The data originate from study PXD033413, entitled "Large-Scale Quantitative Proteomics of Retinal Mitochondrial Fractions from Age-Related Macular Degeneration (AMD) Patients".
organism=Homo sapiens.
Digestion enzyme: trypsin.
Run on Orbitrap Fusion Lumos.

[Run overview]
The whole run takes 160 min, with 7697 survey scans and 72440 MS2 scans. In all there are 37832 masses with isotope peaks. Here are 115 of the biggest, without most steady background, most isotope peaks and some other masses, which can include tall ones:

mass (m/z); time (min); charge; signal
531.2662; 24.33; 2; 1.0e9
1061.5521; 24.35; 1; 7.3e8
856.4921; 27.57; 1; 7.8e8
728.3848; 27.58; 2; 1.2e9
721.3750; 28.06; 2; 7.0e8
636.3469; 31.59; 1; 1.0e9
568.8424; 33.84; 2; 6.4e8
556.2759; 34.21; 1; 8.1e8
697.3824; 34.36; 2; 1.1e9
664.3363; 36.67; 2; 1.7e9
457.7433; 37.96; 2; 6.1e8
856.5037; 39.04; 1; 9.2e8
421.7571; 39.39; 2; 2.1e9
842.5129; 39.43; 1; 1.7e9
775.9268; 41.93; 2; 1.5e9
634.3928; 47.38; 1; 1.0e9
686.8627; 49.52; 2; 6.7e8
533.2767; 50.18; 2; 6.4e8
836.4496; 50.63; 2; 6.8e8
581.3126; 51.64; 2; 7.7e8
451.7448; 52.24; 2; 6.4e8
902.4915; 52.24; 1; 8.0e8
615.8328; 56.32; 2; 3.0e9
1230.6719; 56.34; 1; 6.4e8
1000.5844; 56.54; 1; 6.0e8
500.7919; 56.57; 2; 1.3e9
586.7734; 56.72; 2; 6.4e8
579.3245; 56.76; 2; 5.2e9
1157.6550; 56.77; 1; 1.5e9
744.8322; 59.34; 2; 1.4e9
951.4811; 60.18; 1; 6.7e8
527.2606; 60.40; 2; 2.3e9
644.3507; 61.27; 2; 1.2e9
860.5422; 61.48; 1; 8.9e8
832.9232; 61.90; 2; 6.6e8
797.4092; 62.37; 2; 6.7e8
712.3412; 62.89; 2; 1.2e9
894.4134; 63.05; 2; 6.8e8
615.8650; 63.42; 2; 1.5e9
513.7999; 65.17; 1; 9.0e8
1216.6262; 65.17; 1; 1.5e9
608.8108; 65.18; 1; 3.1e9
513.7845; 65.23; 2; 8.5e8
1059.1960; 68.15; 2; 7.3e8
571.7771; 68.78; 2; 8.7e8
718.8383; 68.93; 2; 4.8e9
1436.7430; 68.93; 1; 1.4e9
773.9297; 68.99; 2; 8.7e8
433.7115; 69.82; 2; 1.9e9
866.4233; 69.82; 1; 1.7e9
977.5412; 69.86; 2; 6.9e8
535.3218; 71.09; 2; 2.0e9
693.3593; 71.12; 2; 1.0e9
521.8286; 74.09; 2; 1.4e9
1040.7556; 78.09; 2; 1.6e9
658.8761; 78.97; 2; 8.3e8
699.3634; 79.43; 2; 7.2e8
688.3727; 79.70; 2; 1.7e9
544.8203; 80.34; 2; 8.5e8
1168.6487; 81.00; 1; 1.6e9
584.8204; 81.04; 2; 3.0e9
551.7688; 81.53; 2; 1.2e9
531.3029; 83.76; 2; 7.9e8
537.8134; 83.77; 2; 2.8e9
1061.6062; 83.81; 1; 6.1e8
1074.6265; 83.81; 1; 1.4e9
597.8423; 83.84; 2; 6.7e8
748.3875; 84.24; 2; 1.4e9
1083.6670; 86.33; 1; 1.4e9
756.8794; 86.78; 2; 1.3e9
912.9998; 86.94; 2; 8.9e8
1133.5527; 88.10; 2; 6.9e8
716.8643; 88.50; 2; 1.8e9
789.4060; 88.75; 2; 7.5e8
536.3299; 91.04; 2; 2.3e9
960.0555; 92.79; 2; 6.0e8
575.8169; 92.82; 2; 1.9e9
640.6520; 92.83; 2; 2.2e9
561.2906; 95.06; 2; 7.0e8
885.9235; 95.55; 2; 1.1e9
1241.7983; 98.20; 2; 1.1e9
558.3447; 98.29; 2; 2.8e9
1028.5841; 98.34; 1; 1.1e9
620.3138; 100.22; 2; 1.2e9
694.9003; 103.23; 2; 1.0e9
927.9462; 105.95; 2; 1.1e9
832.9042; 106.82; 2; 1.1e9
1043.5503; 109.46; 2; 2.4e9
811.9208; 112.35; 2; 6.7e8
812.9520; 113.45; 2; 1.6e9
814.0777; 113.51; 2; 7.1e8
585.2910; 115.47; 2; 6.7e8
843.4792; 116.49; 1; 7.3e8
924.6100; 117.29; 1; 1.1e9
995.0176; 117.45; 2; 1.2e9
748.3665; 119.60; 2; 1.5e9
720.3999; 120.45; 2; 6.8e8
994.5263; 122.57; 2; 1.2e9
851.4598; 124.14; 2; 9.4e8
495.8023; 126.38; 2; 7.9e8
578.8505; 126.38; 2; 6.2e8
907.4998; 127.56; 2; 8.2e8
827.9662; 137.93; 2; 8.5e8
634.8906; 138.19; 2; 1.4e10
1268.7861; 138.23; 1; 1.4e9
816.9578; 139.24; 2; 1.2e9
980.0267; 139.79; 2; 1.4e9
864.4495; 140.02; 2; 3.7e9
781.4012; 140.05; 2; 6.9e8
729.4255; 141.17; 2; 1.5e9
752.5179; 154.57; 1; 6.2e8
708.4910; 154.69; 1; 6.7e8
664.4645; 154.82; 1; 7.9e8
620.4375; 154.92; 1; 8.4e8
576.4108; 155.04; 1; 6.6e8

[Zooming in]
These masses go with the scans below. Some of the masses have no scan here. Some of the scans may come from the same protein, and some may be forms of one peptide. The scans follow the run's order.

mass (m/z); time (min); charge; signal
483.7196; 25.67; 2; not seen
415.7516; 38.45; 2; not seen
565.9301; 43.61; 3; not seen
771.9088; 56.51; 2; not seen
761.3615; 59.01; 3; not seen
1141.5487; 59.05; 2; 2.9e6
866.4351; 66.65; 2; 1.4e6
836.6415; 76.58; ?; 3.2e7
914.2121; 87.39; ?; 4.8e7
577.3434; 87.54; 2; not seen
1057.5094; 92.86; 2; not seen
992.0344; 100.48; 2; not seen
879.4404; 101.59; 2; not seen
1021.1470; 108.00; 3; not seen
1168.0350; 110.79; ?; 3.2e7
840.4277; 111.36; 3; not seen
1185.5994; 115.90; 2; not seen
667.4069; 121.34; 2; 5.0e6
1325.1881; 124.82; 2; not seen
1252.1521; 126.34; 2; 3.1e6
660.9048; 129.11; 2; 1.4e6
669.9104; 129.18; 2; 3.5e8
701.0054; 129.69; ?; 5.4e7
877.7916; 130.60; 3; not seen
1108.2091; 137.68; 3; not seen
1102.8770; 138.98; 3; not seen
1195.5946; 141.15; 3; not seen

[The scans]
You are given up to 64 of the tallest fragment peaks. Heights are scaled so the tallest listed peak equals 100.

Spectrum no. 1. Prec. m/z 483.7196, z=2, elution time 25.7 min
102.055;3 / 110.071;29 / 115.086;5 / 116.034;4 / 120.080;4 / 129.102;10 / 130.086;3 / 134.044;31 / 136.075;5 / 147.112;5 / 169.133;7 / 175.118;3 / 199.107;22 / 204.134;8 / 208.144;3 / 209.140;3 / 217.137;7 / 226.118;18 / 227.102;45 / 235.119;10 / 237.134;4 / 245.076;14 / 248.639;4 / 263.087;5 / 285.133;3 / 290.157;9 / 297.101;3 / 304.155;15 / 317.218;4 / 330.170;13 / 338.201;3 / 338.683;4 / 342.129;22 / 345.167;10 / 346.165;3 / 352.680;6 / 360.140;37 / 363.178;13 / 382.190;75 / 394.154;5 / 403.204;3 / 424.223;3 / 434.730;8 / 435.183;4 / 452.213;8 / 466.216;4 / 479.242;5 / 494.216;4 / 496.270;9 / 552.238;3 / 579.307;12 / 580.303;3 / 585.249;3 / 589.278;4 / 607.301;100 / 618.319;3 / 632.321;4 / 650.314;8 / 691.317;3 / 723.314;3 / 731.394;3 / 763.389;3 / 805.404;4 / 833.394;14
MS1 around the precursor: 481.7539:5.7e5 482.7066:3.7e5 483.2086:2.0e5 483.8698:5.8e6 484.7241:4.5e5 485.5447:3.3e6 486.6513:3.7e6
Best match: LMHPQPED, 0.95
Explained peaks: y1 +D at 134.044 | y2 +E at 263.087 | y3 +P at 360.140 | y5 +PQ at 585.249 | b3 +LMH at 382.190 | b4 +P at 479.242 | b5 +Q at 607.301 | b5++ at 304.155 | b6++ +P at 352.680 | b7 +E at 833.394 | y1-H2O at 116.034 | y2-H2O at 245.076 | y3-H2O at 342.129 | a2 at 217.137 | a5 at 579.307 | a7 at 805.404 | internal-PE-CO at 199.107 | internal-PQ at 226.118 | internal-PE at 227.102 | internal-HP at 235.119 | internal-HPQ at 363.178 | internal-PQPE at 452.213 | internal-MHPQ at 494.216 | Imm-E at 102.055 | Imm-H at 110.071

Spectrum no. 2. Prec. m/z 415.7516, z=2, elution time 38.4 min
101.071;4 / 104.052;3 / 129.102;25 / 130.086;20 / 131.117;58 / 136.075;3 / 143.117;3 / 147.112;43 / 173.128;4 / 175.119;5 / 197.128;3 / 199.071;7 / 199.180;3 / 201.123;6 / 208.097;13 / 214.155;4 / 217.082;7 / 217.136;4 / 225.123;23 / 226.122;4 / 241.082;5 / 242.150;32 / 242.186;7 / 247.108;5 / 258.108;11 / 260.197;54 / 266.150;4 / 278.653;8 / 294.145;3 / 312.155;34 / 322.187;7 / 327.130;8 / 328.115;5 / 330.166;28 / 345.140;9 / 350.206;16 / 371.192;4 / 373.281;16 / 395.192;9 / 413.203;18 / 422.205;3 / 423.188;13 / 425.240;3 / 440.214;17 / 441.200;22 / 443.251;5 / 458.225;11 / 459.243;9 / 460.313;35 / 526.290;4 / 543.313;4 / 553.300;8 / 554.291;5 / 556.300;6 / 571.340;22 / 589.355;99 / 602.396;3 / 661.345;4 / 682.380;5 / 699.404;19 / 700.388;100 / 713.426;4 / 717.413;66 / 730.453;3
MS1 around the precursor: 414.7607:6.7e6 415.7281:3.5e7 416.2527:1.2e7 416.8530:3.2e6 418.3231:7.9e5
Best match: LQESLLK, 0.98
Explained peaks: y1 +K at 147.112 | y2 +L at 260.197 | y3 +L at 373.281 | y4 +S at 460.313 | y5 +E at 589.355 | y6 +Q at 717.413 | b2 +LQ at 242.150 | b3 +E at 371.192 | b4 +S at 458.225 | y1-H2O at 129.102 | y1-NH3 at 130.086 | y2-H2O at 242.186 | y5-H2O at 571.340 | y6-H2O at 699.404 | y6-NH3 at 700.388 | y6-H2O++ at 350.206 | b2-NH3 at 225.123 | b4-H2O at 440.214 | b4-NH3 at 441.200 | b5-H2O at 553.300 | a2 at 214.155 | internal-SL-CO at 173.128 | internal-ES-H2O at 199.071 | internal-SL at 201.123 | internal-ES at 217.082 | internal-QE at 258.108 | internal-ESL-H2O at 312.155 | internal-QES-H2O at 327.130 | internal-ESL at 330.166 | internal-QES at 345.140 | internal-ESLL at 443.251 | Imm-Q at 101.071

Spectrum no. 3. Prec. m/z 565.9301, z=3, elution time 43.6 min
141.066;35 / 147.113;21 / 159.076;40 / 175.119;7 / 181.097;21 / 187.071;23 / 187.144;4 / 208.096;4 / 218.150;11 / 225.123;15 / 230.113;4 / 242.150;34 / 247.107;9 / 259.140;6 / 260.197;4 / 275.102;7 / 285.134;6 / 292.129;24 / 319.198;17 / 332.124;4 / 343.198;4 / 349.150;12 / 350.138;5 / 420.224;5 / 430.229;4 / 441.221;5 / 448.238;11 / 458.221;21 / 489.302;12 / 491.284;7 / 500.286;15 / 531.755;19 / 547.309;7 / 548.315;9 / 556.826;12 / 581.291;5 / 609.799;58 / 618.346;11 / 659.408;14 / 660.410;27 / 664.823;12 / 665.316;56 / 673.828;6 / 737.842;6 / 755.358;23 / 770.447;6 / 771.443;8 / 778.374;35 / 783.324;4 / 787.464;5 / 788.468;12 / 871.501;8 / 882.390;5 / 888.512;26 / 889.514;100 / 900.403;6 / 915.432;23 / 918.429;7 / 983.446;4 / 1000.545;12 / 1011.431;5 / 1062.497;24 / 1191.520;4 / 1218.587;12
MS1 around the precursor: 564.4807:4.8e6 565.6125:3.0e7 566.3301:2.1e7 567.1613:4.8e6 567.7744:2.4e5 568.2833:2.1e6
Best match: GEYQGVFHC[Carbamidomethyl]AVETAK, 0.99
Explained peaks: y1 +K at 147.113 | y2 +A at 218.150 | y3 +T at 319.198 | y4 +E at 448.238 | y5 +V at 547.309 | y6 +A at 618.346 | y7 +C[Carbamidomethyl] at 778.374 | y8 +H at 915.432 | y8++ at 458.221 | y9 +F at 1062.497 | y9++ at 531.755 | y10++ +V at 581.291 | y11 +G at 1218.587 | y11++ at 609.799 | y12++ +Q at 673.828 | y13++ +Y at 755.358 | b2 +GE at 187.071 | b3 +Y at 350.138 | y4-H2O at 430.229 | y12-H2O++ at 664.823 | y12-NH3++ at 665.316 | b3-H2O at 332.124 | b8-H2O at 900.403 | a2 at 159.076 | internal-FH at 285.134 | internal-YQ at 292.129 | internal-YQG at 349.150 | internal-GVFH at 441.221
Further peaks fit a co-eluting peptide: LQTQGLGTALK (2+), giving b2 at 242.150 | y2 at 260.197 | b3 at 343.198 | y5 at 489.302 | y7 at 659.408 | y8 at 787.464 | y9 at 888.512

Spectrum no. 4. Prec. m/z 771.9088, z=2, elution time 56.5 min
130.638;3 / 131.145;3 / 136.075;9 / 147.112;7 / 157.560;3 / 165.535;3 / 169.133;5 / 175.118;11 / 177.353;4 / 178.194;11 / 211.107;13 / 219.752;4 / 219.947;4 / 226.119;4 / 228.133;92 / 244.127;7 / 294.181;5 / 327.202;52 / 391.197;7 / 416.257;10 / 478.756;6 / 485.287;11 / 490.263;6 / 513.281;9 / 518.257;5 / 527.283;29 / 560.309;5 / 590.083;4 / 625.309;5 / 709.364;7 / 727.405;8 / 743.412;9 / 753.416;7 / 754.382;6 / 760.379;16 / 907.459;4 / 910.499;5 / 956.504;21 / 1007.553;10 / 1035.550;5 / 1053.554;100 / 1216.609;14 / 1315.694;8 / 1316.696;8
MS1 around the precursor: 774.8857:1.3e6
Best match: VQVYPPVGAAS[Formyl]TPTK, 0.20; or VQVYPPVGAAST[Formyl]PTK, 0.10; or VQVYPPVGAASTPT[Formyl]K, 0.10
Explained peaks (first sequence): y1 +K at 147.112 | y8 at 760.379 | y10 +PV at 956.504 | y10++ at 478.756 | y11 +P at 1053.554 | y11++ at 527.283 | y12 +Y at 1216.609 | y13 +V at 1315.694 | b2 +VQ at 228.133 | b3 +V at 327.202 | b4 +Y at 490.263 | y11-H2O at 1035.550 | b2-NH3 at 211.107 | internal-PPV at 294.181 | internal-QVY at 391.197 | Imm-Y at 136.075 | y13 M+1 at 1316.696

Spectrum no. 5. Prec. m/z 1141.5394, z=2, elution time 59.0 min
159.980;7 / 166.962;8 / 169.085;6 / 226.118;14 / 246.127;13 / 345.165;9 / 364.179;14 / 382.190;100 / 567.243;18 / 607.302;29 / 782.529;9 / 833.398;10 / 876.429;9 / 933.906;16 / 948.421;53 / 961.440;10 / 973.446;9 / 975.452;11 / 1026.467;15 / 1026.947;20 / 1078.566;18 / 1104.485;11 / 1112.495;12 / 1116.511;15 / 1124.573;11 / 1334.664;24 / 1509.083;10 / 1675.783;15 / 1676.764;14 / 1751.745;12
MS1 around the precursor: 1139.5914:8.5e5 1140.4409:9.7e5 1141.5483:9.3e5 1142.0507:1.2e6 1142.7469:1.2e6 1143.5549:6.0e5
Compared with scan 1, the neutral mass is about 1315.64 Da heavier. Recurring here: that scan's b3, b5 and b7. Moved by the same mass: that scan's y3 to 1675.783 (y15 here).
Best match: LMHPQPEDPAKESYQDANLV, 0.90
Explained peaks: y12 at 1334.664 | y15 +PED at 1675.783 | b3 +LMH at 382.190 | b5 +PQ at 607.302 | b7 +PE at 833.398 | b8 +D at 948.421 | b10 +PA at 1116.511 | b16++ at 933.906 | b18++ +AN at 1026.467 | b3-H2O at 364.179 | internal-PQ at 226.118 | internal-PQPED at 567.243

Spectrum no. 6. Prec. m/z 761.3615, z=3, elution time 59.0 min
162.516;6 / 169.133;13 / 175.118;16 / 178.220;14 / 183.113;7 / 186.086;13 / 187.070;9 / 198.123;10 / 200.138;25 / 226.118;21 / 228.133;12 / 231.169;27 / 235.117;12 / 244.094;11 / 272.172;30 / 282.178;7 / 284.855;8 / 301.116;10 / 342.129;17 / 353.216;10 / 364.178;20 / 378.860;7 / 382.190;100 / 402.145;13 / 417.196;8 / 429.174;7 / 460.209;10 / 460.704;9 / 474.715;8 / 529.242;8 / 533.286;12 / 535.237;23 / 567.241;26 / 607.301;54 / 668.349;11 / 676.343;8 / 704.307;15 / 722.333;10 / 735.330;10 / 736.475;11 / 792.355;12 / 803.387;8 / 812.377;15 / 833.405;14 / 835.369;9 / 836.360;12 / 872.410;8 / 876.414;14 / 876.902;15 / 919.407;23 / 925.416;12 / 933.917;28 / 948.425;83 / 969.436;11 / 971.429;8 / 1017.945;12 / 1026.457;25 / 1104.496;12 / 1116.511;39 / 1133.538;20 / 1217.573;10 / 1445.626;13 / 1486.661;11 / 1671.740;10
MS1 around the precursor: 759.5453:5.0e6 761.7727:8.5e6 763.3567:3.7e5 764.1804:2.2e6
Same neutral mass as scan 5, in a different charge state and at about the same time. Recurring here: scan 5's b3, b5, b7, b8, b10, b16++ and b18++.
Best match: LMHPQPEDPAKESYQDANLV, 0.99
Explained peaks: y2 +LV at 231.169 | b3 +LMH at 382.190 | b5 +PQ at 607.301 | b7 +PE at 833.405 | b7++ at 417.196 | b8 +D at 948.425 | b8++ at 474.715 | b10 +PA at 1116.511 | b14++ at 812.377 | b15++ +Q at 876.414 | b16++ +D at 933.917 | b17++ +A at 969.436 | b18++ +N at 1026.457 | b3-H2O at 364.178 | b13-NH3++ at 722.333 | b16-NH3++ at 925.416 | b18-NH3++ at 1017.945 | internal-AN at 186.086 | internal-DA at 187.070 | internal-PQ-CO at 198.123 | internal-AK at 200.138 | internal-PQ at 226.118 | internal-NL at 228.133 | internal-HP at 235.117 | internal-QD at 244.094 | internal-DAN at 301.116 | internal-PED at 342.129 | internal-QDAN at 429.174 | internal-PQPED at 567.241

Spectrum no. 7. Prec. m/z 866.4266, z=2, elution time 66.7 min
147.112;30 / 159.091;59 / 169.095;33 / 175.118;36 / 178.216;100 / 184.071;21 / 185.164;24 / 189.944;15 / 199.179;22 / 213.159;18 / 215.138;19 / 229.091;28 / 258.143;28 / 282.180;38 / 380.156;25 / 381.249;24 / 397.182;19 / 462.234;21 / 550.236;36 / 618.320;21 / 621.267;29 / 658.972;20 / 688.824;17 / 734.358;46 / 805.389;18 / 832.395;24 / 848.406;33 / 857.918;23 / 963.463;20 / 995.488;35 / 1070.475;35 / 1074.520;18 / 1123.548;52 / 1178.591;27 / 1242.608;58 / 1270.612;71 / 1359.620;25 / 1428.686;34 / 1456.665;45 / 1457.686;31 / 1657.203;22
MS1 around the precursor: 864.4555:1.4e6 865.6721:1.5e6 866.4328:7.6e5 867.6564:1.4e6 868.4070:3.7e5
Best match: LLERPC[Carbamidomethyl]PEQFWEK, 0.99
Explained peaks: y1 +K at 147.112 | y3 +WE at 462.234 | y7 at 963.463 | y10++ +RPC[Carbamidomethyl] at 688.824 | b8 at 995.488 | b9 +Q at 1123.548 | b10 +F at 1270.612 | y2-H2O at 258.143 | y6-H2O at 848.406 | y10-NH3 at 1359.620 | a2 at 199.179 | p-NH3++ at 857.918 | Imm-W at 159.091

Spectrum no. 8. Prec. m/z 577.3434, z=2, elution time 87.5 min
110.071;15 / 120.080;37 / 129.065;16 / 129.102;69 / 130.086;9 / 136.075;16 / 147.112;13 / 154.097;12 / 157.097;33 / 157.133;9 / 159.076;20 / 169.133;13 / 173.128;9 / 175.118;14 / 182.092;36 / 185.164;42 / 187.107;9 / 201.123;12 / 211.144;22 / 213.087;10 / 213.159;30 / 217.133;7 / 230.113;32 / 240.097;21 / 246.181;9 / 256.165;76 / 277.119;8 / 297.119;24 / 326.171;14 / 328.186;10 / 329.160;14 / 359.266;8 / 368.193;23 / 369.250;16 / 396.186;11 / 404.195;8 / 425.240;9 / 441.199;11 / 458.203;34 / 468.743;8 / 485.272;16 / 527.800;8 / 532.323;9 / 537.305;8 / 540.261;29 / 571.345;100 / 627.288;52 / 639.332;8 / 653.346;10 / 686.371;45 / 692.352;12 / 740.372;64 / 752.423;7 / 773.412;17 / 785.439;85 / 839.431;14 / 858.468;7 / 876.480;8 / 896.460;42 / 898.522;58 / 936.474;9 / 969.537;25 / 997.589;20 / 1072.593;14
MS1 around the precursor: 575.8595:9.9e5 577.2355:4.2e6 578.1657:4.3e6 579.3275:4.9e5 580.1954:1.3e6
Best match: GVVLVDPDLVK, 0.99
Explained peaks: y1 +K at 147.112 | y2 +V at 246.181 | y3 +L at 359.266 | y5 +PD at 571.345 | y6 +D at 686.371 | y7 +V at 785.439 | y8 +L at 898.522 | y9 +V at 997.589 | b2 +GV at 157.097 | b3 +V at 256.165 | b4 +L at 369.250 | y1-NH3 at 130.086 | a2 at 129.102 | internal-PDL at 326.171 | internal-LVD at 328.186 | internal-LVDP at 425.240 | internal-DPDL at 441.199

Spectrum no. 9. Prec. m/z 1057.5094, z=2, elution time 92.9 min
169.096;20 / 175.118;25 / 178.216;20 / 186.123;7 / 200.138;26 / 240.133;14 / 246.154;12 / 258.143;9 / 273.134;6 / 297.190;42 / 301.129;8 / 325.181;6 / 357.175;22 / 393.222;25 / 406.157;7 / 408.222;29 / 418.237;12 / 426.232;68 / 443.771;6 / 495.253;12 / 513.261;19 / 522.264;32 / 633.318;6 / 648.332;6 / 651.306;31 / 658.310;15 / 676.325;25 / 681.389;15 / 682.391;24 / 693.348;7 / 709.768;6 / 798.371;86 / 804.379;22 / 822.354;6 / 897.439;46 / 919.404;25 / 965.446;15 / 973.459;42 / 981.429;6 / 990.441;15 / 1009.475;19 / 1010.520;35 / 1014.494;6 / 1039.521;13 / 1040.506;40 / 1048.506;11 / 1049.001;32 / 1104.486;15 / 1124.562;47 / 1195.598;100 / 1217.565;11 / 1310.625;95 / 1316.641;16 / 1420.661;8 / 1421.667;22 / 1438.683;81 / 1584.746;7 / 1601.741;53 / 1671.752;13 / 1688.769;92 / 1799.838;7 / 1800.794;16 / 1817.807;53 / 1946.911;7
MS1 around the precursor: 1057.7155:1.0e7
Best match: PAKESYQDANLVFEEFAR, 0.98
Explained peaks: y1 +R at 175.118 | y2 +A at 246.154 | y3 +F at 393.222 | y4 +E at 522.264 | y5 +E at 651.306 | y6 +F at 798.371 | y7 +V at 897.439 | y8 +L at 1010.520 | y9 +N at 1124.562 | y10 +A at 1195.598 | y11 +D at 1310.625 | y12 +Q at 1438.683 | y13 +Y at 1601.741 | y14 +S at 1688.769 | y15 +E at 1817.807 | y16++ +K at 973.459 | b2 +PA at 169.096 | b3 +K at 297.190 | b4 +E at 426.232 | b5 +S at 513.261 | b6 +Y at 676.325 | b7 +Q at 804.379 | b8 +D at 919.404 | b9 +A at 990.441 | b10 +N at 1104.486 | b11 +L at 1217.565 | b12 +V at 1316.641 | y12-H2O at 1420.661 | y12-NH3 at 1421.667 | y14-NH3 at 1671.752 | y15-NH3 at 1800.794 | b4-H2O at 408.222 | b5-H2O at 495.253 | b6-H2O at 658.310 | a6 at 648.332 | p-H2O++ at 1048.506 | p-NH3++ at 1049.001 | internal-AK at 200.138 | internal-KE-H2O at 240.133 | internal-KE at 258.143 | internal-FEE at 406.157

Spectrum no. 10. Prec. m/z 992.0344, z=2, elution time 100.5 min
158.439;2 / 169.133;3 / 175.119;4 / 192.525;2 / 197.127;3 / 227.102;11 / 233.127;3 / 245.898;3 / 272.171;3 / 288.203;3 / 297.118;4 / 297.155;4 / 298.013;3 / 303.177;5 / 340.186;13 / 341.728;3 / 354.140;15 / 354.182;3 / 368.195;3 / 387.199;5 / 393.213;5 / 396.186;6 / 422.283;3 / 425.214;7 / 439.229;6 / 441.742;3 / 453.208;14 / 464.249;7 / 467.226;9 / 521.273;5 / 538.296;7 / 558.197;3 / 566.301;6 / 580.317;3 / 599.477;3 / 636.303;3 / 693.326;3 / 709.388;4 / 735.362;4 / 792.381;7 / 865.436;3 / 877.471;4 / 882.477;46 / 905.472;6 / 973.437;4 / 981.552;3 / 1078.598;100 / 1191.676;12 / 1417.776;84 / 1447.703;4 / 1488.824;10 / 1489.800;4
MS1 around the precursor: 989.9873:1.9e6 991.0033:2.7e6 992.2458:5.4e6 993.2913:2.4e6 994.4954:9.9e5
Best match: GIVN[Ammonia-loss]GAAPELPVPTGGPAVGAR, 0.35
Explained peaks: y1 +R at 175.119 | y3 +GA at 303.177 | y10 at 882.477 | y11 +V at 981.552 | y12 +P at 1078.598 | y13 +L at 1191.676 | y15 +PE at 1417.776 | y15++ at 709.388 | y16 +A at 1488.824 | b7 at 566.301 | b9 +PE at 792.381 | b10 +L at 905.472 | y10-NH3 at 865.436 | a7 at 538.296 | a10 at 877.471 | internal-PV-CO at 169.133 | internal-PV at 197.127 | internal-PE at 227.102 | internal-N[Ammonia-loss]GAA at 297.118 | internal-GAAP at 297.155 | internal-PEL at 340.186

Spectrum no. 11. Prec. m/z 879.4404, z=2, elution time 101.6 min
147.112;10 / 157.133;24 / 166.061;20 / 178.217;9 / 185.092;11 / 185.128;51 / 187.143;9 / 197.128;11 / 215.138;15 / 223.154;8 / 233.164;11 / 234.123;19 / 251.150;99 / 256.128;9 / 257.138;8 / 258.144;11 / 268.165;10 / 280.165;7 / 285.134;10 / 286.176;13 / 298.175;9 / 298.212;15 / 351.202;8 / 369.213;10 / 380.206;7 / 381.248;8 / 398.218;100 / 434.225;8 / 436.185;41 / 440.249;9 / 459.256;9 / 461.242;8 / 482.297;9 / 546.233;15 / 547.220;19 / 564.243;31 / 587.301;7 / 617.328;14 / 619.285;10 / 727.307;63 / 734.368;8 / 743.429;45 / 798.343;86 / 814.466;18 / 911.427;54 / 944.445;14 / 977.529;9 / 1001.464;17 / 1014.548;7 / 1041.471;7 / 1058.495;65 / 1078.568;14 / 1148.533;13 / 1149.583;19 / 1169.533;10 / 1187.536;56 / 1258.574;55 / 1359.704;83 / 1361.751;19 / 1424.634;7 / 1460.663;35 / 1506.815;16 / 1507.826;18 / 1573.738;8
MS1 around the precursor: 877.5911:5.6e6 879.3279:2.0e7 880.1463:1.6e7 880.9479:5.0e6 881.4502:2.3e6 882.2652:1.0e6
Best match: LALTTAEFLAYQC[Carbamidomethyl]EK, 0.99
Explained peaks: y1 +K at 147.112 | y3 +C[Carbamidomethyl]E at 436.185 | y4 +Q at 564.243 | y5 +Y at 727.307 | y6 +A at 798.343 | y7 +L at 911.427 | y8 +F at 1058.495 | y9 +E at 1187.536 | y10 +A at 1258.574 | y12 +TT at 1460.663 | b2 +LA at 185.128 | b3 +L at 298.212 | y2-H2O at 258.144 | y4-H2O at 546.233 | y4-NH3 at 547.220 | y8-NH3 at 1041.471 | y9-H2O at 1169.533 | b4-H2O at 381.248 | b5-H2O at 482.297 | a2 at 157.133 | internal-LT-CO at 187.143 | internal-LT-H2O at 197.128 | internal-LT at 215.138 | internal-ALT-H2O at 268.165 | internal-ALT at 286.176 | internal-AEFL at 461.242

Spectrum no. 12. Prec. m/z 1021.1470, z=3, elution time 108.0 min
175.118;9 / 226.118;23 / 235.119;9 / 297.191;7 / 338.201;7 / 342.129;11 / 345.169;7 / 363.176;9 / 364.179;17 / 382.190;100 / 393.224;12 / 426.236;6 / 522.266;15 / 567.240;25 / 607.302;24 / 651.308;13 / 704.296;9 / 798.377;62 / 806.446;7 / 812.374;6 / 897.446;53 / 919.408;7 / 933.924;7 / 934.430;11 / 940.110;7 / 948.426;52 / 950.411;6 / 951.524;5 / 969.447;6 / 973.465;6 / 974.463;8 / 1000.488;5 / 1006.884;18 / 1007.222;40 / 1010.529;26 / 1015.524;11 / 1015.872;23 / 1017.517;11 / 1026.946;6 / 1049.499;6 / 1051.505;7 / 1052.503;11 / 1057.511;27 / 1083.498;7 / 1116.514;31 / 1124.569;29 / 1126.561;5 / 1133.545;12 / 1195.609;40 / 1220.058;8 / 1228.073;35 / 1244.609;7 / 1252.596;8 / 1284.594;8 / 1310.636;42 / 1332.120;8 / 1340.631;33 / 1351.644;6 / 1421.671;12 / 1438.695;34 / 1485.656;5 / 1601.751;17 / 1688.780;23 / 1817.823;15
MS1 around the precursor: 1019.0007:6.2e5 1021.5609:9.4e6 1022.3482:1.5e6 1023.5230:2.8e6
Compared with scan 5, this peptide measures about 779.35 Da heavier. Recurring here: scan 5's b3, b5, b8, b10 and b16++.
Best match: LMHPQPEDPAKESYQDANLVFEEFAR, 0.99
Explained peaks: y1 +R at 175.118 | y3 +FA at 393.224 | y4 +E at 522.266 | y5 +E at 651.308 | y6 +F at 798.377 | y7 +V at 897.446 | y8 +L at 1010.529 | y9 +N at 1124.569 | y10 +A at 1195.609 | y11 +D at 1310.636 | y12 +Q at 1438.695 | y13 +Y at 1601.751 | y14 +S at 1688.780 | y15 +E at 1817.823 | y16++ +K at 973.465 | y18++ +PA at 1057.511 | y21++ +PED at 1228.073 | y23++ +PQ at 1340.631 | b3 +LMH at 382.190 | b5 +PQ at 607.302 | b8 +PED at 948.426 | b10 +PA at 1116.514 | b11 +K at 1244.609 | b14++ +ESY at 812.374 | b16++ +QD at 933.924 | y12-NH3 at 1421.671 | y23-NH3++ at 1332.120 | b3-H2O at 364.179 | internal-PQ at 226.118 | internal-HP at 235.119 | internal-PAK at 297.191 | internal-PED at 342.129 | internal-HPQ at 363.176 | internal-PAKE at 426.236 | internal-PQPED at 567.240 | b16++ M+1 at 934.430

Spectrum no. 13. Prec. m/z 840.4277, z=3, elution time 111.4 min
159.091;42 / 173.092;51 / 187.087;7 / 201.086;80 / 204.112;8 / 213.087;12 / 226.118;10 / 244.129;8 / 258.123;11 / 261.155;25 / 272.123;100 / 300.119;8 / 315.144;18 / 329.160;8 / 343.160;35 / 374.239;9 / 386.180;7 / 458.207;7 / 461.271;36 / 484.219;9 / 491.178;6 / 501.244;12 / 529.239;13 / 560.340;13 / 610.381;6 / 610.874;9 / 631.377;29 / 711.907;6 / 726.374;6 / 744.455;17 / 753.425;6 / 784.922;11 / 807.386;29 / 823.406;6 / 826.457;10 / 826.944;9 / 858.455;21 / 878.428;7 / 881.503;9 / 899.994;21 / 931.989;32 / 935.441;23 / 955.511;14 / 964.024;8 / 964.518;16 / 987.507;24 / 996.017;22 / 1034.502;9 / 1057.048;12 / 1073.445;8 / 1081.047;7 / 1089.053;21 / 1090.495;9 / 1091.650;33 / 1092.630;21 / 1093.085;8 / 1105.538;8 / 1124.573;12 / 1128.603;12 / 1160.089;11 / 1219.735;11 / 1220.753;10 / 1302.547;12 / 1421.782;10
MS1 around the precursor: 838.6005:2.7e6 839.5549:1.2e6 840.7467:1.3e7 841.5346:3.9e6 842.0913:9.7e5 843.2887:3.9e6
Best match: AEAAWQFFM[Oxidation]SDKPLHLAVSLNK, 0.99
Explained peaks: y2 +NK at 261.155 | y3 +L at 374.239 | y4 +S at 461.271 | y5 +V at 560.340 | y6 +A at 631.377 | y7 +L at 744.455 | y8 +H at 881.503 | y10 +PL at 1091.650 | y11 +K at 1219.735 | y11++ at 610.381 | y13 +SD at 1421.782 | y14++ +M[Oxidation] at 784.922 | y15++ +F at 858.455 | y16++ +F at 931.989 | y17++ +Q at 996.017 | y18++ +W at 1089.053 | y19++ +A at 1124.573 | y20++ +A at 1160.089 | b2 +AE at 201.086 | b3 +A at 272.123 | b4 +A at 343.160 | b5 +W at 529.239 | y15-CH4SO++ at 826.457 | y16-CH4SO++ at 899.994 | y17-CH4SO++ at 964.024 | y17-NH3++ at 987.507 | a2 at 173.092 | a3 at 244.129 | a5 at 501.244 | internal-AW at 258.123 | internal-WQ at 315.144 | internal-AAW at 329.160 | internal-AWQ at 386.180 | Imm-W at 159.091 | y17-CH4SO++ M+1 at 964.518

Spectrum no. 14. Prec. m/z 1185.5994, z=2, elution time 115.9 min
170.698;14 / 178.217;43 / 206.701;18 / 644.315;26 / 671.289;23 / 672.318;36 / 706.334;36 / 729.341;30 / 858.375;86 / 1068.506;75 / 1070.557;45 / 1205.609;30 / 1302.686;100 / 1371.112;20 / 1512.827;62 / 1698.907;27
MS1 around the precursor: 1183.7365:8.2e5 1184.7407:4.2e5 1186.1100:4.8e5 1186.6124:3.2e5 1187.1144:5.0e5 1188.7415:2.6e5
Best match: [Glu->pyro-Glu]-EIYFHGEPIPVTVTVTNNTEK, 0.35
Explained peaks: y6 at 706.334 | y12 at 1302.686 | y14 +PI at 1512.827 | y16 +GE at 1698.907 | b5 at 672.318 | b6 +G at 729.341 | b7 +E at 858.375 | b9 +PI at 1068.506 | a5 at 644.315

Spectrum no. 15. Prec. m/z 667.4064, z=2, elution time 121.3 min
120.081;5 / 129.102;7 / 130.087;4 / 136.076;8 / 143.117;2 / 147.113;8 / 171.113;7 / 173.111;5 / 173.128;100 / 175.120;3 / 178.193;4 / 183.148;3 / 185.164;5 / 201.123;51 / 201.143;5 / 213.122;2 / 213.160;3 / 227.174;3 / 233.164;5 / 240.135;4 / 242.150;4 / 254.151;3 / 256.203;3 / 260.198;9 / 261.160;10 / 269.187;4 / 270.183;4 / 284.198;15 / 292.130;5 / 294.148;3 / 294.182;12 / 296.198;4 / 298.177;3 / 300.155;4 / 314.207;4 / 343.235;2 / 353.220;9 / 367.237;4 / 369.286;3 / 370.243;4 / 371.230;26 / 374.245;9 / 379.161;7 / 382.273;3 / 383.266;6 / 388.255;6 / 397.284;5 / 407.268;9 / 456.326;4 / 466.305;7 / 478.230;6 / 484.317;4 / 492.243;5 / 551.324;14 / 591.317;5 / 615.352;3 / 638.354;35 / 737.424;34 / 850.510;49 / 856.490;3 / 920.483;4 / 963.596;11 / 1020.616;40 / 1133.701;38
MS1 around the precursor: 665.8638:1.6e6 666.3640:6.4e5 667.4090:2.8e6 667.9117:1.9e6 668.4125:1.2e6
Best match: TVLGILVSYQIK, 0.99
Explained peaks: y1 +K at 147.113 | y2 +I at 260.198 | y3 +Q at 388.255 | y4 +Y at 551.324 | y5 +S at 638.354 | y6 +V at 737.424 | y7 +L at 850.510 | y8 +I at 963.596 | y9 +G at 1020.616 | y10 +L at 1133.701 | b2 +TV at 201.123 | b3 +L at 314.207 | b4 +G at 371.230 | b5 +I at 484.317 | y1-H2O at 129.102 | y1-NH3 at 130.087 | b3-H2O at 296.198 | b4-H2O at 353.220 | b5-H2O at 466.305 | a2 at 173.128 | a4 at 343.235 | internal-LG-CO at 143.117 | internal-LG at 171.113 | internal-VL-CO at 185.164 | internal-VL at 213.160 | internal-QI at 242.150 | internal-VLG at 270.183 | internal-LGI at 284.198 | internal-YQ at 292.130 | internal-SYQ at 379.161 | internal-VLGI at 383.266 | internal-LGIL at 397.284 | internal-VSYQ at 478.230 | Imm-Y at 136.076

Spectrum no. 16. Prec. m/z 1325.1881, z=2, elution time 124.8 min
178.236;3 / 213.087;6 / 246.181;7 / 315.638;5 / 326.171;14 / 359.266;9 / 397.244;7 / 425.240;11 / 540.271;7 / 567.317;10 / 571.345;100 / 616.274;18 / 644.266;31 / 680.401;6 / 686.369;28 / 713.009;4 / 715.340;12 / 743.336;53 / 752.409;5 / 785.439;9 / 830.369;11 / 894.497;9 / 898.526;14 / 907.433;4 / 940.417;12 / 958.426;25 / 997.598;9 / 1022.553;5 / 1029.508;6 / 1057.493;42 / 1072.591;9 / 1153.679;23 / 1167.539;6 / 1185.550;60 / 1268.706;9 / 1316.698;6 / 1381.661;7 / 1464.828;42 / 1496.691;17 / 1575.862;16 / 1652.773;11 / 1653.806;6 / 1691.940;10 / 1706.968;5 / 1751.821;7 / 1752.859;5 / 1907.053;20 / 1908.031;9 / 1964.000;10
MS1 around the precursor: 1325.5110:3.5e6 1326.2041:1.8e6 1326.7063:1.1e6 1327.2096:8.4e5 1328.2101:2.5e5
Against scan 8, this peptide measures about 1495.69 Da heavier. Recurring here: that scan's y2, y3, y5, y6, y7, y8 and y9. Moved by the same mass: that scan's b2 to 1652.773 (b15 here).
Best match: DYIDHVSQVQPVDGVVLVDPDLVK, 0.99
Explained peaks: y2 +VK at 246.181 | y3 +L at 359.266 | y5 +PD at 571.345 | y6 +D at 686.369 | y7 +V at 785.439 | y8 +L at 898.526 | y9 +V at 997.598 | y11 +GV at 1153.679 | y12 +D at 1268.706 | y14 +PV at 1464.828 | y16 +VQ at 1691.940 | y18 +SQ at 1907.053 | b5 at 644.266 | b6 +V at 743.336 | b7 +S at 830.369 | b8 +Q at 958.426 | b9 +V at 1057.493 | b10 +Q at 1185.550 | b12 +PV at 1381.661 | b13 +D at 1496.691 | b15 +GV at 1652.773 | b18 +VLV at 1964.000 | y15-NH3 at 1575.862 | b8-H2O at 940.417 | b10-H2O at 1167.539 | a5 at 616.274 | a6 at 715.340 | internal-DP at 213.087 | internal-PDL at 326.171 | internal-LVDP at 425.240 | internal-PVDGVV at 567.317

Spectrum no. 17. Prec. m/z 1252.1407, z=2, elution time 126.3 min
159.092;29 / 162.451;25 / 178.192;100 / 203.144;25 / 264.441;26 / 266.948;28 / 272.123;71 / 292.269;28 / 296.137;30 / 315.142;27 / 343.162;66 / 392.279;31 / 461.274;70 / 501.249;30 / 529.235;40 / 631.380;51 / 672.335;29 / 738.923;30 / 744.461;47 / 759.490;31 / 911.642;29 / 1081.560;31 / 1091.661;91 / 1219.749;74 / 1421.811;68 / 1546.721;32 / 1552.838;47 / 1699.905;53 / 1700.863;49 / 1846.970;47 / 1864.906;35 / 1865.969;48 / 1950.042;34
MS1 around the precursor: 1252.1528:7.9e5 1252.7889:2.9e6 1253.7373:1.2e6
Against scan 13, the neutral mass is about 15.99 Da lighter. The peaks in common include that scan's b4, b5, y4, y6, y7, y10, y11 and y13.
Best match: AEAAWQFFMSDKPLHLAVSLNK, 0.99
Explained peaks: y4 at 461.274 | y6 +AV at 631.380 | y7 +L at 744.461 | y10 +PLH at 1091.661 | y11 +K at 1219.749 | y13 +SD at 1421.811 | y14 +M at 1552.838 | y15 +F at 1699.905 | y16 +F at 1846.970 | b3 +AEA at 272.123 | b4 +A at 343.162 | b5 +W at 529.235 | internal-WQ at 315.142 | Imm-W at 159.092

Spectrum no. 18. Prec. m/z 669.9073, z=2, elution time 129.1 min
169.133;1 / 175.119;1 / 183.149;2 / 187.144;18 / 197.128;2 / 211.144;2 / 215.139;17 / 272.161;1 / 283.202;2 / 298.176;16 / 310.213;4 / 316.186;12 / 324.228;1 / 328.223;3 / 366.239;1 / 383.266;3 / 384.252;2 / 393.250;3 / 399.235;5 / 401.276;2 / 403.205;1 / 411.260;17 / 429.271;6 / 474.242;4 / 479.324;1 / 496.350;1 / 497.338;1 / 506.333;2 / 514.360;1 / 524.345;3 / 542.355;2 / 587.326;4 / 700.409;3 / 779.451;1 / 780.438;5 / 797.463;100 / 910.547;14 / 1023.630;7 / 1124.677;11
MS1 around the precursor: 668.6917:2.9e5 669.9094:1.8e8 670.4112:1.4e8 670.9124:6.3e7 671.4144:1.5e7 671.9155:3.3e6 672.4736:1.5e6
Best match: TLTLLPLLANNR, 0.99
Explained peaks: y1 +R at 175.119 | y3 +NN at 403.205 | y4 +A at 474.242 | y5 +L at 587.326 | y6 +L at 700.409 | y7 +P at 797.463 | y7++ at 399.235 | y8 +L at 910.547 | y9 +L at 1023.630 | y10 +T at 1124.677 | b2 +TL at 215.139 | b3 +T at 316.186 | b4 +L at 429.271 | b5 +L at 542.355 | y7-NH3 at 780.438 | b2-H2O at 197.128 | b3-H2O at 298.176 | b4-H2O at 411.260 | b5-H2O at 524.345 | a2 at 187.144 | a4 at 401.276 | a5 at 514.360 | internal-LP-CO at 183.149 | internal-LP at 211.144 | internal-LTL-H2O at 310.213 | internal-LLP at 324.228 | internal-LTL at 328.223

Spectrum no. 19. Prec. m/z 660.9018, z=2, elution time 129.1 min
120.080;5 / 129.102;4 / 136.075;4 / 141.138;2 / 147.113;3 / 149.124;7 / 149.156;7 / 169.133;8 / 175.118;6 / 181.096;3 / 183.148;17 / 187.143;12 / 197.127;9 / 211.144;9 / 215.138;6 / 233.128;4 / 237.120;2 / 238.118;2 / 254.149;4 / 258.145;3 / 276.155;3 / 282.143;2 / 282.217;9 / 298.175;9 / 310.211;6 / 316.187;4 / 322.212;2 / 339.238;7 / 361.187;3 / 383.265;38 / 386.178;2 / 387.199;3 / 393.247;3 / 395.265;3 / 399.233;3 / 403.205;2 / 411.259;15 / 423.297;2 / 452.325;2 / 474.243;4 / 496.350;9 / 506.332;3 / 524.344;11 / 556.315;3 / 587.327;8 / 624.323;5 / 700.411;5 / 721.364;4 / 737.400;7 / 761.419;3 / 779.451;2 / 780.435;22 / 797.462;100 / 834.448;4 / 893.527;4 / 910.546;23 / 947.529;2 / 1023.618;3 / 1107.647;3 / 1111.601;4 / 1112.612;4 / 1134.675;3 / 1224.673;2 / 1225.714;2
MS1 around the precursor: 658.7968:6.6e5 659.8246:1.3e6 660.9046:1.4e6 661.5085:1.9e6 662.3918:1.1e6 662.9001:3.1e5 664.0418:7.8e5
Compared with scan 18, this peptide measures about 18.01 Da lighter. Recurring here: scan 18's y3, y4, y5, y6, y7, y7++, y8 and y9. Shifted by that mass: scan 18's b3 to 298.175, b4 to 411.259, b5 to 524.344.
Best match: TLT[Dehydrated]LLPLLANNR, 0.50; or T[Dehydrated]LTLLPLLANNR, 0.25
Explained peaks (first sequence): y1 +R at 175.118 | y3 +NN at 403.205 | y4 +A at 474.243 | y5 +L at 587.327 | y6 +L at 700.411 | y7 +P at 797.462 | y7++ at 399.233 | y8 +L at 910.546 | y9 +L at 1023.618 | b2 +TL at 215.138 | b3 +T[Dehydrated] at 298.175 | b4 +L at 411.259 | b5 +L at 524.344 | y3-NH3 at 386.178 | y7-NH3 at 780.435 | y8-NH3 at 893.527 | b2-H2O at 197.127 | b4-H2O at 393.247 | b5-H2O at 506.332 | a2 at 187.143 | a4 at 383.265 | a5 at 496.350 | internal-LP-CO at 183.148 | internal-LP at 211.144 | internal-LT[Dehydrated]L at 310.211 | internal-PLLA at 395.265 | internal-LT[Dehydrated]LL at 423.297

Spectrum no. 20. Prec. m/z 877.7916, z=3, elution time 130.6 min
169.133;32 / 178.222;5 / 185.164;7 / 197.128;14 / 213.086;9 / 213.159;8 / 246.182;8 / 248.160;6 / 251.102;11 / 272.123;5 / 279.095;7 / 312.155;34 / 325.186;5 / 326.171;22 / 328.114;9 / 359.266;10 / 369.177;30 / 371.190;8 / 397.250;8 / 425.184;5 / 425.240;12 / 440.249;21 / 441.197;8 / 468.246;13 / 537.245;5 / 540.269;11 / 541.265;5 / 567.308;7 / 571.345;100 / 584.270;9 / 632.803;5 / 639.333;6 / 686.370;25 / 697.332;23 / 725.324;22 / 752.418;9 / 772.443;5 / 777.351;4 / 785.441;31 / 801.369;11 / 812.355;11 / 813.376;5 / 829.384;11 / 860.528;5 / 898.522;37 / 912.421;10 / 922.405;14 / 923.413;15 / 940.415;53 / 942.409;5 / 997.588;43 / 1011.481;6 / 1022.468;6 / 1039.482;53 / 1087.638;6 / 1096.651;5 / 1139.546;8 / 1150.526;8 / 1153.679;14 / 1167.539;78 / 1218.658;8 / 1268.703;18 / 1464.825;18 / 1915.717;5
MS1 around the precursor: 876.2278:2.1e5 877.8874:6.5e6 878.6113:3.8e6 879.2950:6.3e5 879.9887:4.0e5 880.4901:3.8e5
Against scan 16, this peptide measures about 18.01 Da lighter. Shared peaks include scan 16's y5, y6, y7, y8, y9, y11, y12 and y14. Moved by the same mass: that scan's b6 to 725.324, b7 to 812.355, b8 to 940.415, b9 to 1039.482, b10 to 1167.539.
Best match: DYID[Dehydrated]HVSQVQPVDGVVLVDPDLVK, 0.75; or D[Dehydrated]YIDHVSQVQPVDGVVLVDPDLVK, 0.05
Explained peaks (first sequence): y2 +VK at 246.182 | y3 +L at 359.266 | y5 +PD at 571.345 | y6 +D at 686.370 | y7 +V at 785.441 | y8 +L at 898.522 | y9 +V at 997.588 | y10 +V at 1096.651 | y11 +G at 1153.679 | y12 +D at 1268.703 | y14 +PV at 1464.825 | b2 +DY at 279.095 | b6 at 725.324 | b7 +S at 812.355 | b8 +Q at 940.415 | b9 +V at 1039.482 | b10 +Q at 1167.539 | b10++ at 584.270 | b11++ +P at 632.803 | b8-H2O at 922.405 | b9-NH3 at 1022.468 | b10-NH3 at 1150.526 | a2 at 251.102 | a6 at 697.332 | a8 at 912.421 | a9 at 1011.481 | a10 at 1139.546 | internal-PV-CO at 169.133 | internal-VL-CO at 185.164 | internal-PV at 197.128 | internal-DP at 213.086 | internal-VL at 213.159 | internal-VDG at 272.123 | internal-PVD at 312.155 | internal-VQP at 325.186 | internal-PDL at 326.171 | internal-DPD at 328.114 | internal-PVDG at 369.177 | internal-VDGV at 371.190 | internal-LVDP at 425.240 | internal-DPDL at 441.197 | internal-PVDGV at 468.246 | internal-PVDGVV at 567.308 | b8-H2O M+1 at 923.413

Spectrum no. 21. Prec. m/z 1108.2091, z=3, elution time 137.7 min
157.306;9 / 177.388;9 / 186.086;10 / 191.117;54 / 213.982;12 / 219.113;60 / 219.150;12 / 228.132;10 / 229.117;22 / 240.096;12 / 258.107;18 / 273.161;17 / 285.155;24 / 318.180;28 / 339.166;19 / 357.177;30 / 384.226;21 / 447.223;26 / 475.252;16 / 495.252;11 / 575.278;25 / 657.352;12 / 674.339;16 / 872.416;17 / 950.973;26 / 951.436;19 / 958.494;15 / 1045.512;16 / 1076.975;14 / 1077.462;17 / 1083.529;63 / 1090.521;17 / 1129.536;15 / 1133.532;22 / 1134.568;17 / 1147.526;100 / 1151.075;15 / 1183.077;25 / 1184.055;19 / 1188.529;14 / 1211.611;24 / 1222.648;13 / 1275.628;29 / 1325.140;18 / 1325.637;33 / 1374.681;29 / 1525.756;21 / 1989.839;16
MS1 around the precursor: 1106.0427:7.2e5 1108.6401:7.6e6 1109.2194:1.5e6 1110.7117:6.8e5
Best match: AFVEQVANVVLYSSDYYVKPVAM[Oxidation]EEAQEK, 0.90
Explained peaks: y4 at 475.252 | y10 at 1147.526 | y11 +K at 1275.628 | y12 +V at 1374.681 | y18++ at 1076.975 | y19++ +L at 1133.532 | y20++ +V at 1183.077 | y23++ +ANV at 1325.140 | b2 +AF at 219.113 | b3 +V at 318.180 | b4 +E at 447.223 | b5 +Q at 575.278 | b6 +V at 674.339 | b9 +ANV at 958.494 | y10-CH4SO at 1083.529 | y10-H2O at 1129.536 | a2 at 191.117 | internal-AN at 186.086 | internal-QV at 228.132 | internal-VE at 229.117 | internal-EQ-H2O at 240.096 | internal-EQ at 258.107 | internal-VAN at 285.155 | internal-VEQ-H2O at 339.166 | internal-VEQ at 357.177 | internal-VANV at 384.226 | y23++ M+1 at 1325.637

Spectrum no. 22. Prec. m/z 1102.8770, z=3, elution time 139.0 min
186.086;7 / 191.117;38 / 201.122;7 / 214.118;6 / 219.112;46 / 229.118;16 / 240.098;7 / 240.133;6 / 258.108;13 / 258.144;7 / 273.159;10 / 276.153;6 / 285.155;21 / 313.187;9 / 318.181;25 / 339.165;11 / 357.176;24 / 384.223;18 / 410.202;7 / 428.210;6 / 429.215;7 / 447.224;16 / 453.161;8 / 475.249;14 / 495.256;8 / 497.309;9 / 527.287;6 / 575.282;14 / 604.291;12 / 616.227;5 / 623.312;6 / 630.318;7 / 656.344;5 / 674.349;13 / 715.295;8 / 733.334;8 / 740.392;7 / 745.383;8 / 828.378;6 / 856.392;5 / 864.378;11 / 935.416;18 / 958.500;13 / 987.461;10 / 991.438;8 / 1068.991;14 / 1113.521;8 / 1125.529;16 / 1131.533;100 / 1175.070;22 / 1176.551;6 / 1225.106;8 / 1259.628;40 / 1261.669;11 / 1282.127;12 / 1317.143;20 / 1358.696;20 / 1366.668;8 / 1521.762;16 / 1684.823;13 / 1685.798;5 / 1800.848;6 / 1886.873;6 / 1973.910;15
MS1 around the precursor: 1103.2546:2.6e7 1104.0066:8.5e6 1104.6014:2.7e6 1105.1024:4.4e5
Compared with scan 21, this peptide measures about 16.00 Da lighter. Recurring here: scan 21's b2, b3, b4, b5, b6, b9 and y4. Shifted by that mass, divided by the ion's charge: that scan's y10 to 1131.533, y11 to 1259.628, y12 to 1358.696, y18++ to 1068.991, y19++ to 1125.529.
Best match: AFVEQVANVVLYSSDYYVKPVAMEEAQEK, 0.99
Explained peaks: y2 +EK at 276.153 | y4 +AQ at 475.249 | y5 +E at 604.291 | y6 +E at 733.334 | y7 +M at 864.378 | y8 +A at 935.416 | y10 +PV at 1131.533 | y11 +K at 1259.628 | y11++ at 630.318 | y12 +V at 1358.696 | y13 +Y at 1521.762 | y14 +Y at 1684.823 | y16 +SD at 1886.873 | y17 +S at 1973.910 | y17++ at 987.461 | y18++ +Y at 1068.991 | y19++ +L at 1125.529 | y20++ +V at 1175.070 | y23++ +ANV at 1317.143 | y24++ +V at 1366.668 | b2 +AF at 219.112 | b3 +V at 318.181 | b4 +E at 447.224 | b5 +Q at 575.282 | b6 +V at 674.349 | b7 +A at 745.383 | b9 +NV at 958.500 | y2-H2O at 258.144 | y10-H2O at 1113.521 | b4-H2O at 429.215 | b6-H2O at 656.344 | a2 at 191.117 | internal-AN at 186.086 | internal-VE-CO at 201.122 | internal-NV at 214.118 | internal-VE at 229.118 | internal-EQ-H2O at 240.098 | internal-EQ at 258.108 | internal-VAN at 285.155 | internal-NVV at 313.187 | internal-VEQ-H2O at 339.165 | internal-VEQ at 357.176 | internal-VANV at 384.223 | internal-EQVA at 428.210 | internal-YSSD at 453.161

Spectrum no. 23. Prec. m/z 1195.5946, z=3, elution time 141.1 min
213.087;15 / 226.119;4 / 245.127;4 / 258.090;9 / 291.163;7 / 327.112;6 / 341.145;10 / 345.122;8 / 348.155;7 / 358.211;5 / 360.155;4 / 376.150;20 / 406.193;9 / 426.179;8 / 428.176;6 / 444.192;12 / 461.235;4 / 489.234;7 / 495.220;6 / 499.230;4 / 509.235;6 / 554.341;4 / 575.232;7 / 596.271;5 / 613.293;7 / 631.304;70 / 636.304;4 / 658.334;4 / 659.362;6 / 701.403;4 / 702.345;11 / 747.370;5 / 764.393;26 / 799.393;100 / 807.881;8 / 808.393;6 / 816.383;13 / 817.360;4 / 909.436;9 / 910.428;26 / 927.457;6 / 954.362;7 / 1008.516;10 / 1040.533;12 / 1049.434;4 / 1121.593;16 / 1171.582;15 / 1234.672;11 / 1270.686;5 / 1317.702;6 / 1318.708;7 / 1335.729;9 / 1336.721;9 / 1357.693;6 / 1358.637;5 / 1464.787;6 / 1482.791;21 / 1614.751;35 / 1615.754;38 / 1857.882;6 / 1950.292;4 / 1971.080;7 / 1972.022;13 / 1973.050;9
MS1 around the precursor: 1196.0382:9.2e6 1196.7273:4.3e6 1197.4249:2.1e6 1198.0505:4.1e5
Best match: KLGSNTYPFLLTFPDYLPC[Carbamidomethyl]SVMLQPAPQDSGK, 0.99
Explained peaks: y3 +SGK at 291.163 | y4 +D at 406.193 | y6 +PQ at 631.304 | y7 +A at 702.345 | y8 +P at 799.393 | y9 +Q at 927.457 | y10 +L at 1040.533 | y11 +M at 1171.582 | y13 +SV at 1357.693 | y15 +PC[Carbamidomethyl] at 1614.751 | y15++ at 807.881 | b7 at 764.393 | b9 +PF at 1008.516 | b10 +L at 1121.593 | b11 +L at 1234.672 | b12 +T at 1335.729 | b13 +F at 1482.791 | y6-H2O at 613.293 | y9-H2O at 909.436 | y9-NH3 at 910.428 | b7-NH3 at 747.370 | b12-H2O at 1317.702 | b12-NH3 at 1318.708 | b12-H2O++ at 659.362 | b13-H2O at 1464.787 | internal-PD at 213.087 | internal-QP at 226.119 | internal-PF at 245.127 | internal-PC[Carbamidomethyl] at 258.090 | internal-PC[Carbamidomethyl]S-H2O at 327.112 | internal-PQD at 341.145 | internal-PC[Carbamidomethyl]S at 345.122 | internal-PFL at 358.211 | internal-FPD at 360.155 | internal-PDY at 376.150 | internal-PQDS at 428.176 | internal-PC[Carbamidomethyl]SV at 444.192 | internal-PDYL at 489.234 | internal-TYPF at 509.235 | internal-PC[Carbamidomethyl]SVM at 575.232 | internal-PAPQDS at 596.271 | b12 M+1 at 1336.721 | y15 M+1 at 1615.754

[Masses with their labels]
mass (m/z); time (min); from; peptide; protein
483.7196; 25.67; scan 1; LMHPQPED; SAG
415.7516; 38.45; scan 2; LQESLLK; SAG (or a close relative)
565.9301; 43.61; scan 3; GEYQGVFHC[Carbamidomethyl]AVETAK; SLC25A10
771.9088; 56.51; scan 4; VQVYPPVGAAS[Formyl]TPTK (only a guess); SAG, if the peptide is right
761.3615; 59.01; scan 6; LMHPQPEDPAKESYQDANLV; SAG
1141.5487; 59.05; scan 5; LMHPQPEDPAKESYQDANLV; SAG
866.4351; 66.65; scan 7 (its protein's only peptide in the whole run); LLERPC[Carbamidomethyl]PEQFWEK; ANKRD33B (rests on one peptide)
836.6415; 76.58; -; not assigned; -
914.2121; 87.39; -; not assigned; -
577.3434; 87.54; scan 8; GVVLVDPDLVK; SAG
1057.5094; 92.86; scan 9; PAKESYQDANLVFEEFAR; SAG
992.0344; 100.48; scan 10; GIVN[Ammonia-loss]GAAPELPVPTGGPAVGAR (only a guess); ATP6V1B2, if the peptide is right
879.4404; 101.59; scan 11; LALTTAEFLAYQC[Carbamidomethyl]EK; ATP6V1B2 (or a close relative)
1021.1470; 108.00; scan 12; LMHPQPEDPAKESYQDANLVFEEFAR; SAG
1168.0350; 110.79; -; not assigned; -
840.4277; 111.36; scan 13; AEAAWQFFM[Oxidation]SDKPLHLAVSLNK; SAG
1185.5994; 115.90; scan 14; [Glu->pyro-Glu]-EIYFHGEPIPVTVTVTNNTEK (only a guess); SAG, if the peptide is right
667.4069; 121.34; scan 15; TVLGILVSYQIK; SAG
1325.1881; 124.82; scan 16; DYIDHVSQVQPVDGVVLVDPDLVK; SAG
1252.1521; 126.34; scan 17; AEAAWQFFMSDKPLHLAVSLNK; SAG
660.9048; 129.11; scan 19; TLT[Dehydrated]LLPLLANNR (uncertain); SAG, if the peptide is right
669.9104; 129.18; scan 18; TLTLLPLLANNR; SAG
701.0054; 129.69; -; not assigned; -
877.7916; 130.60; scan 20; DYID[Dehydrated]HVSQVQPVDGVVLVDPDLVK (site uncertain); SAG
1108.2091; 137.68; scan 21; AFVEQVANVVLYSSDYYVKPVAM[Oxidation]EEAQEK; SAG
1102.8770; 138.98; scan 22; AFVEQVANVVLYSSDYYVKPVAMEEAQEK; SAG
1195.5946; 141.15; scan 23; KLGSNTYPFLLTFPDYLPC[Carbamidomethyl]SVMLQPAPQDSGK; SAG

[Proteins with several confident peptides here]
- Scans 1, 2, 5, 6, 8, 9, 12, 13, 15, 16, 17, 18, 20, 21, 22 and 23: 12 peptides of S-arrestin (SAG, P10523). These scans cover residues 34-57, 107-145, 194-215, 243-271, 281-292, 323-334 and 359-384 of its 405 residues. 1 of the peptides could also come from a close relative. Scans 4, 14 and 19 may belong here too.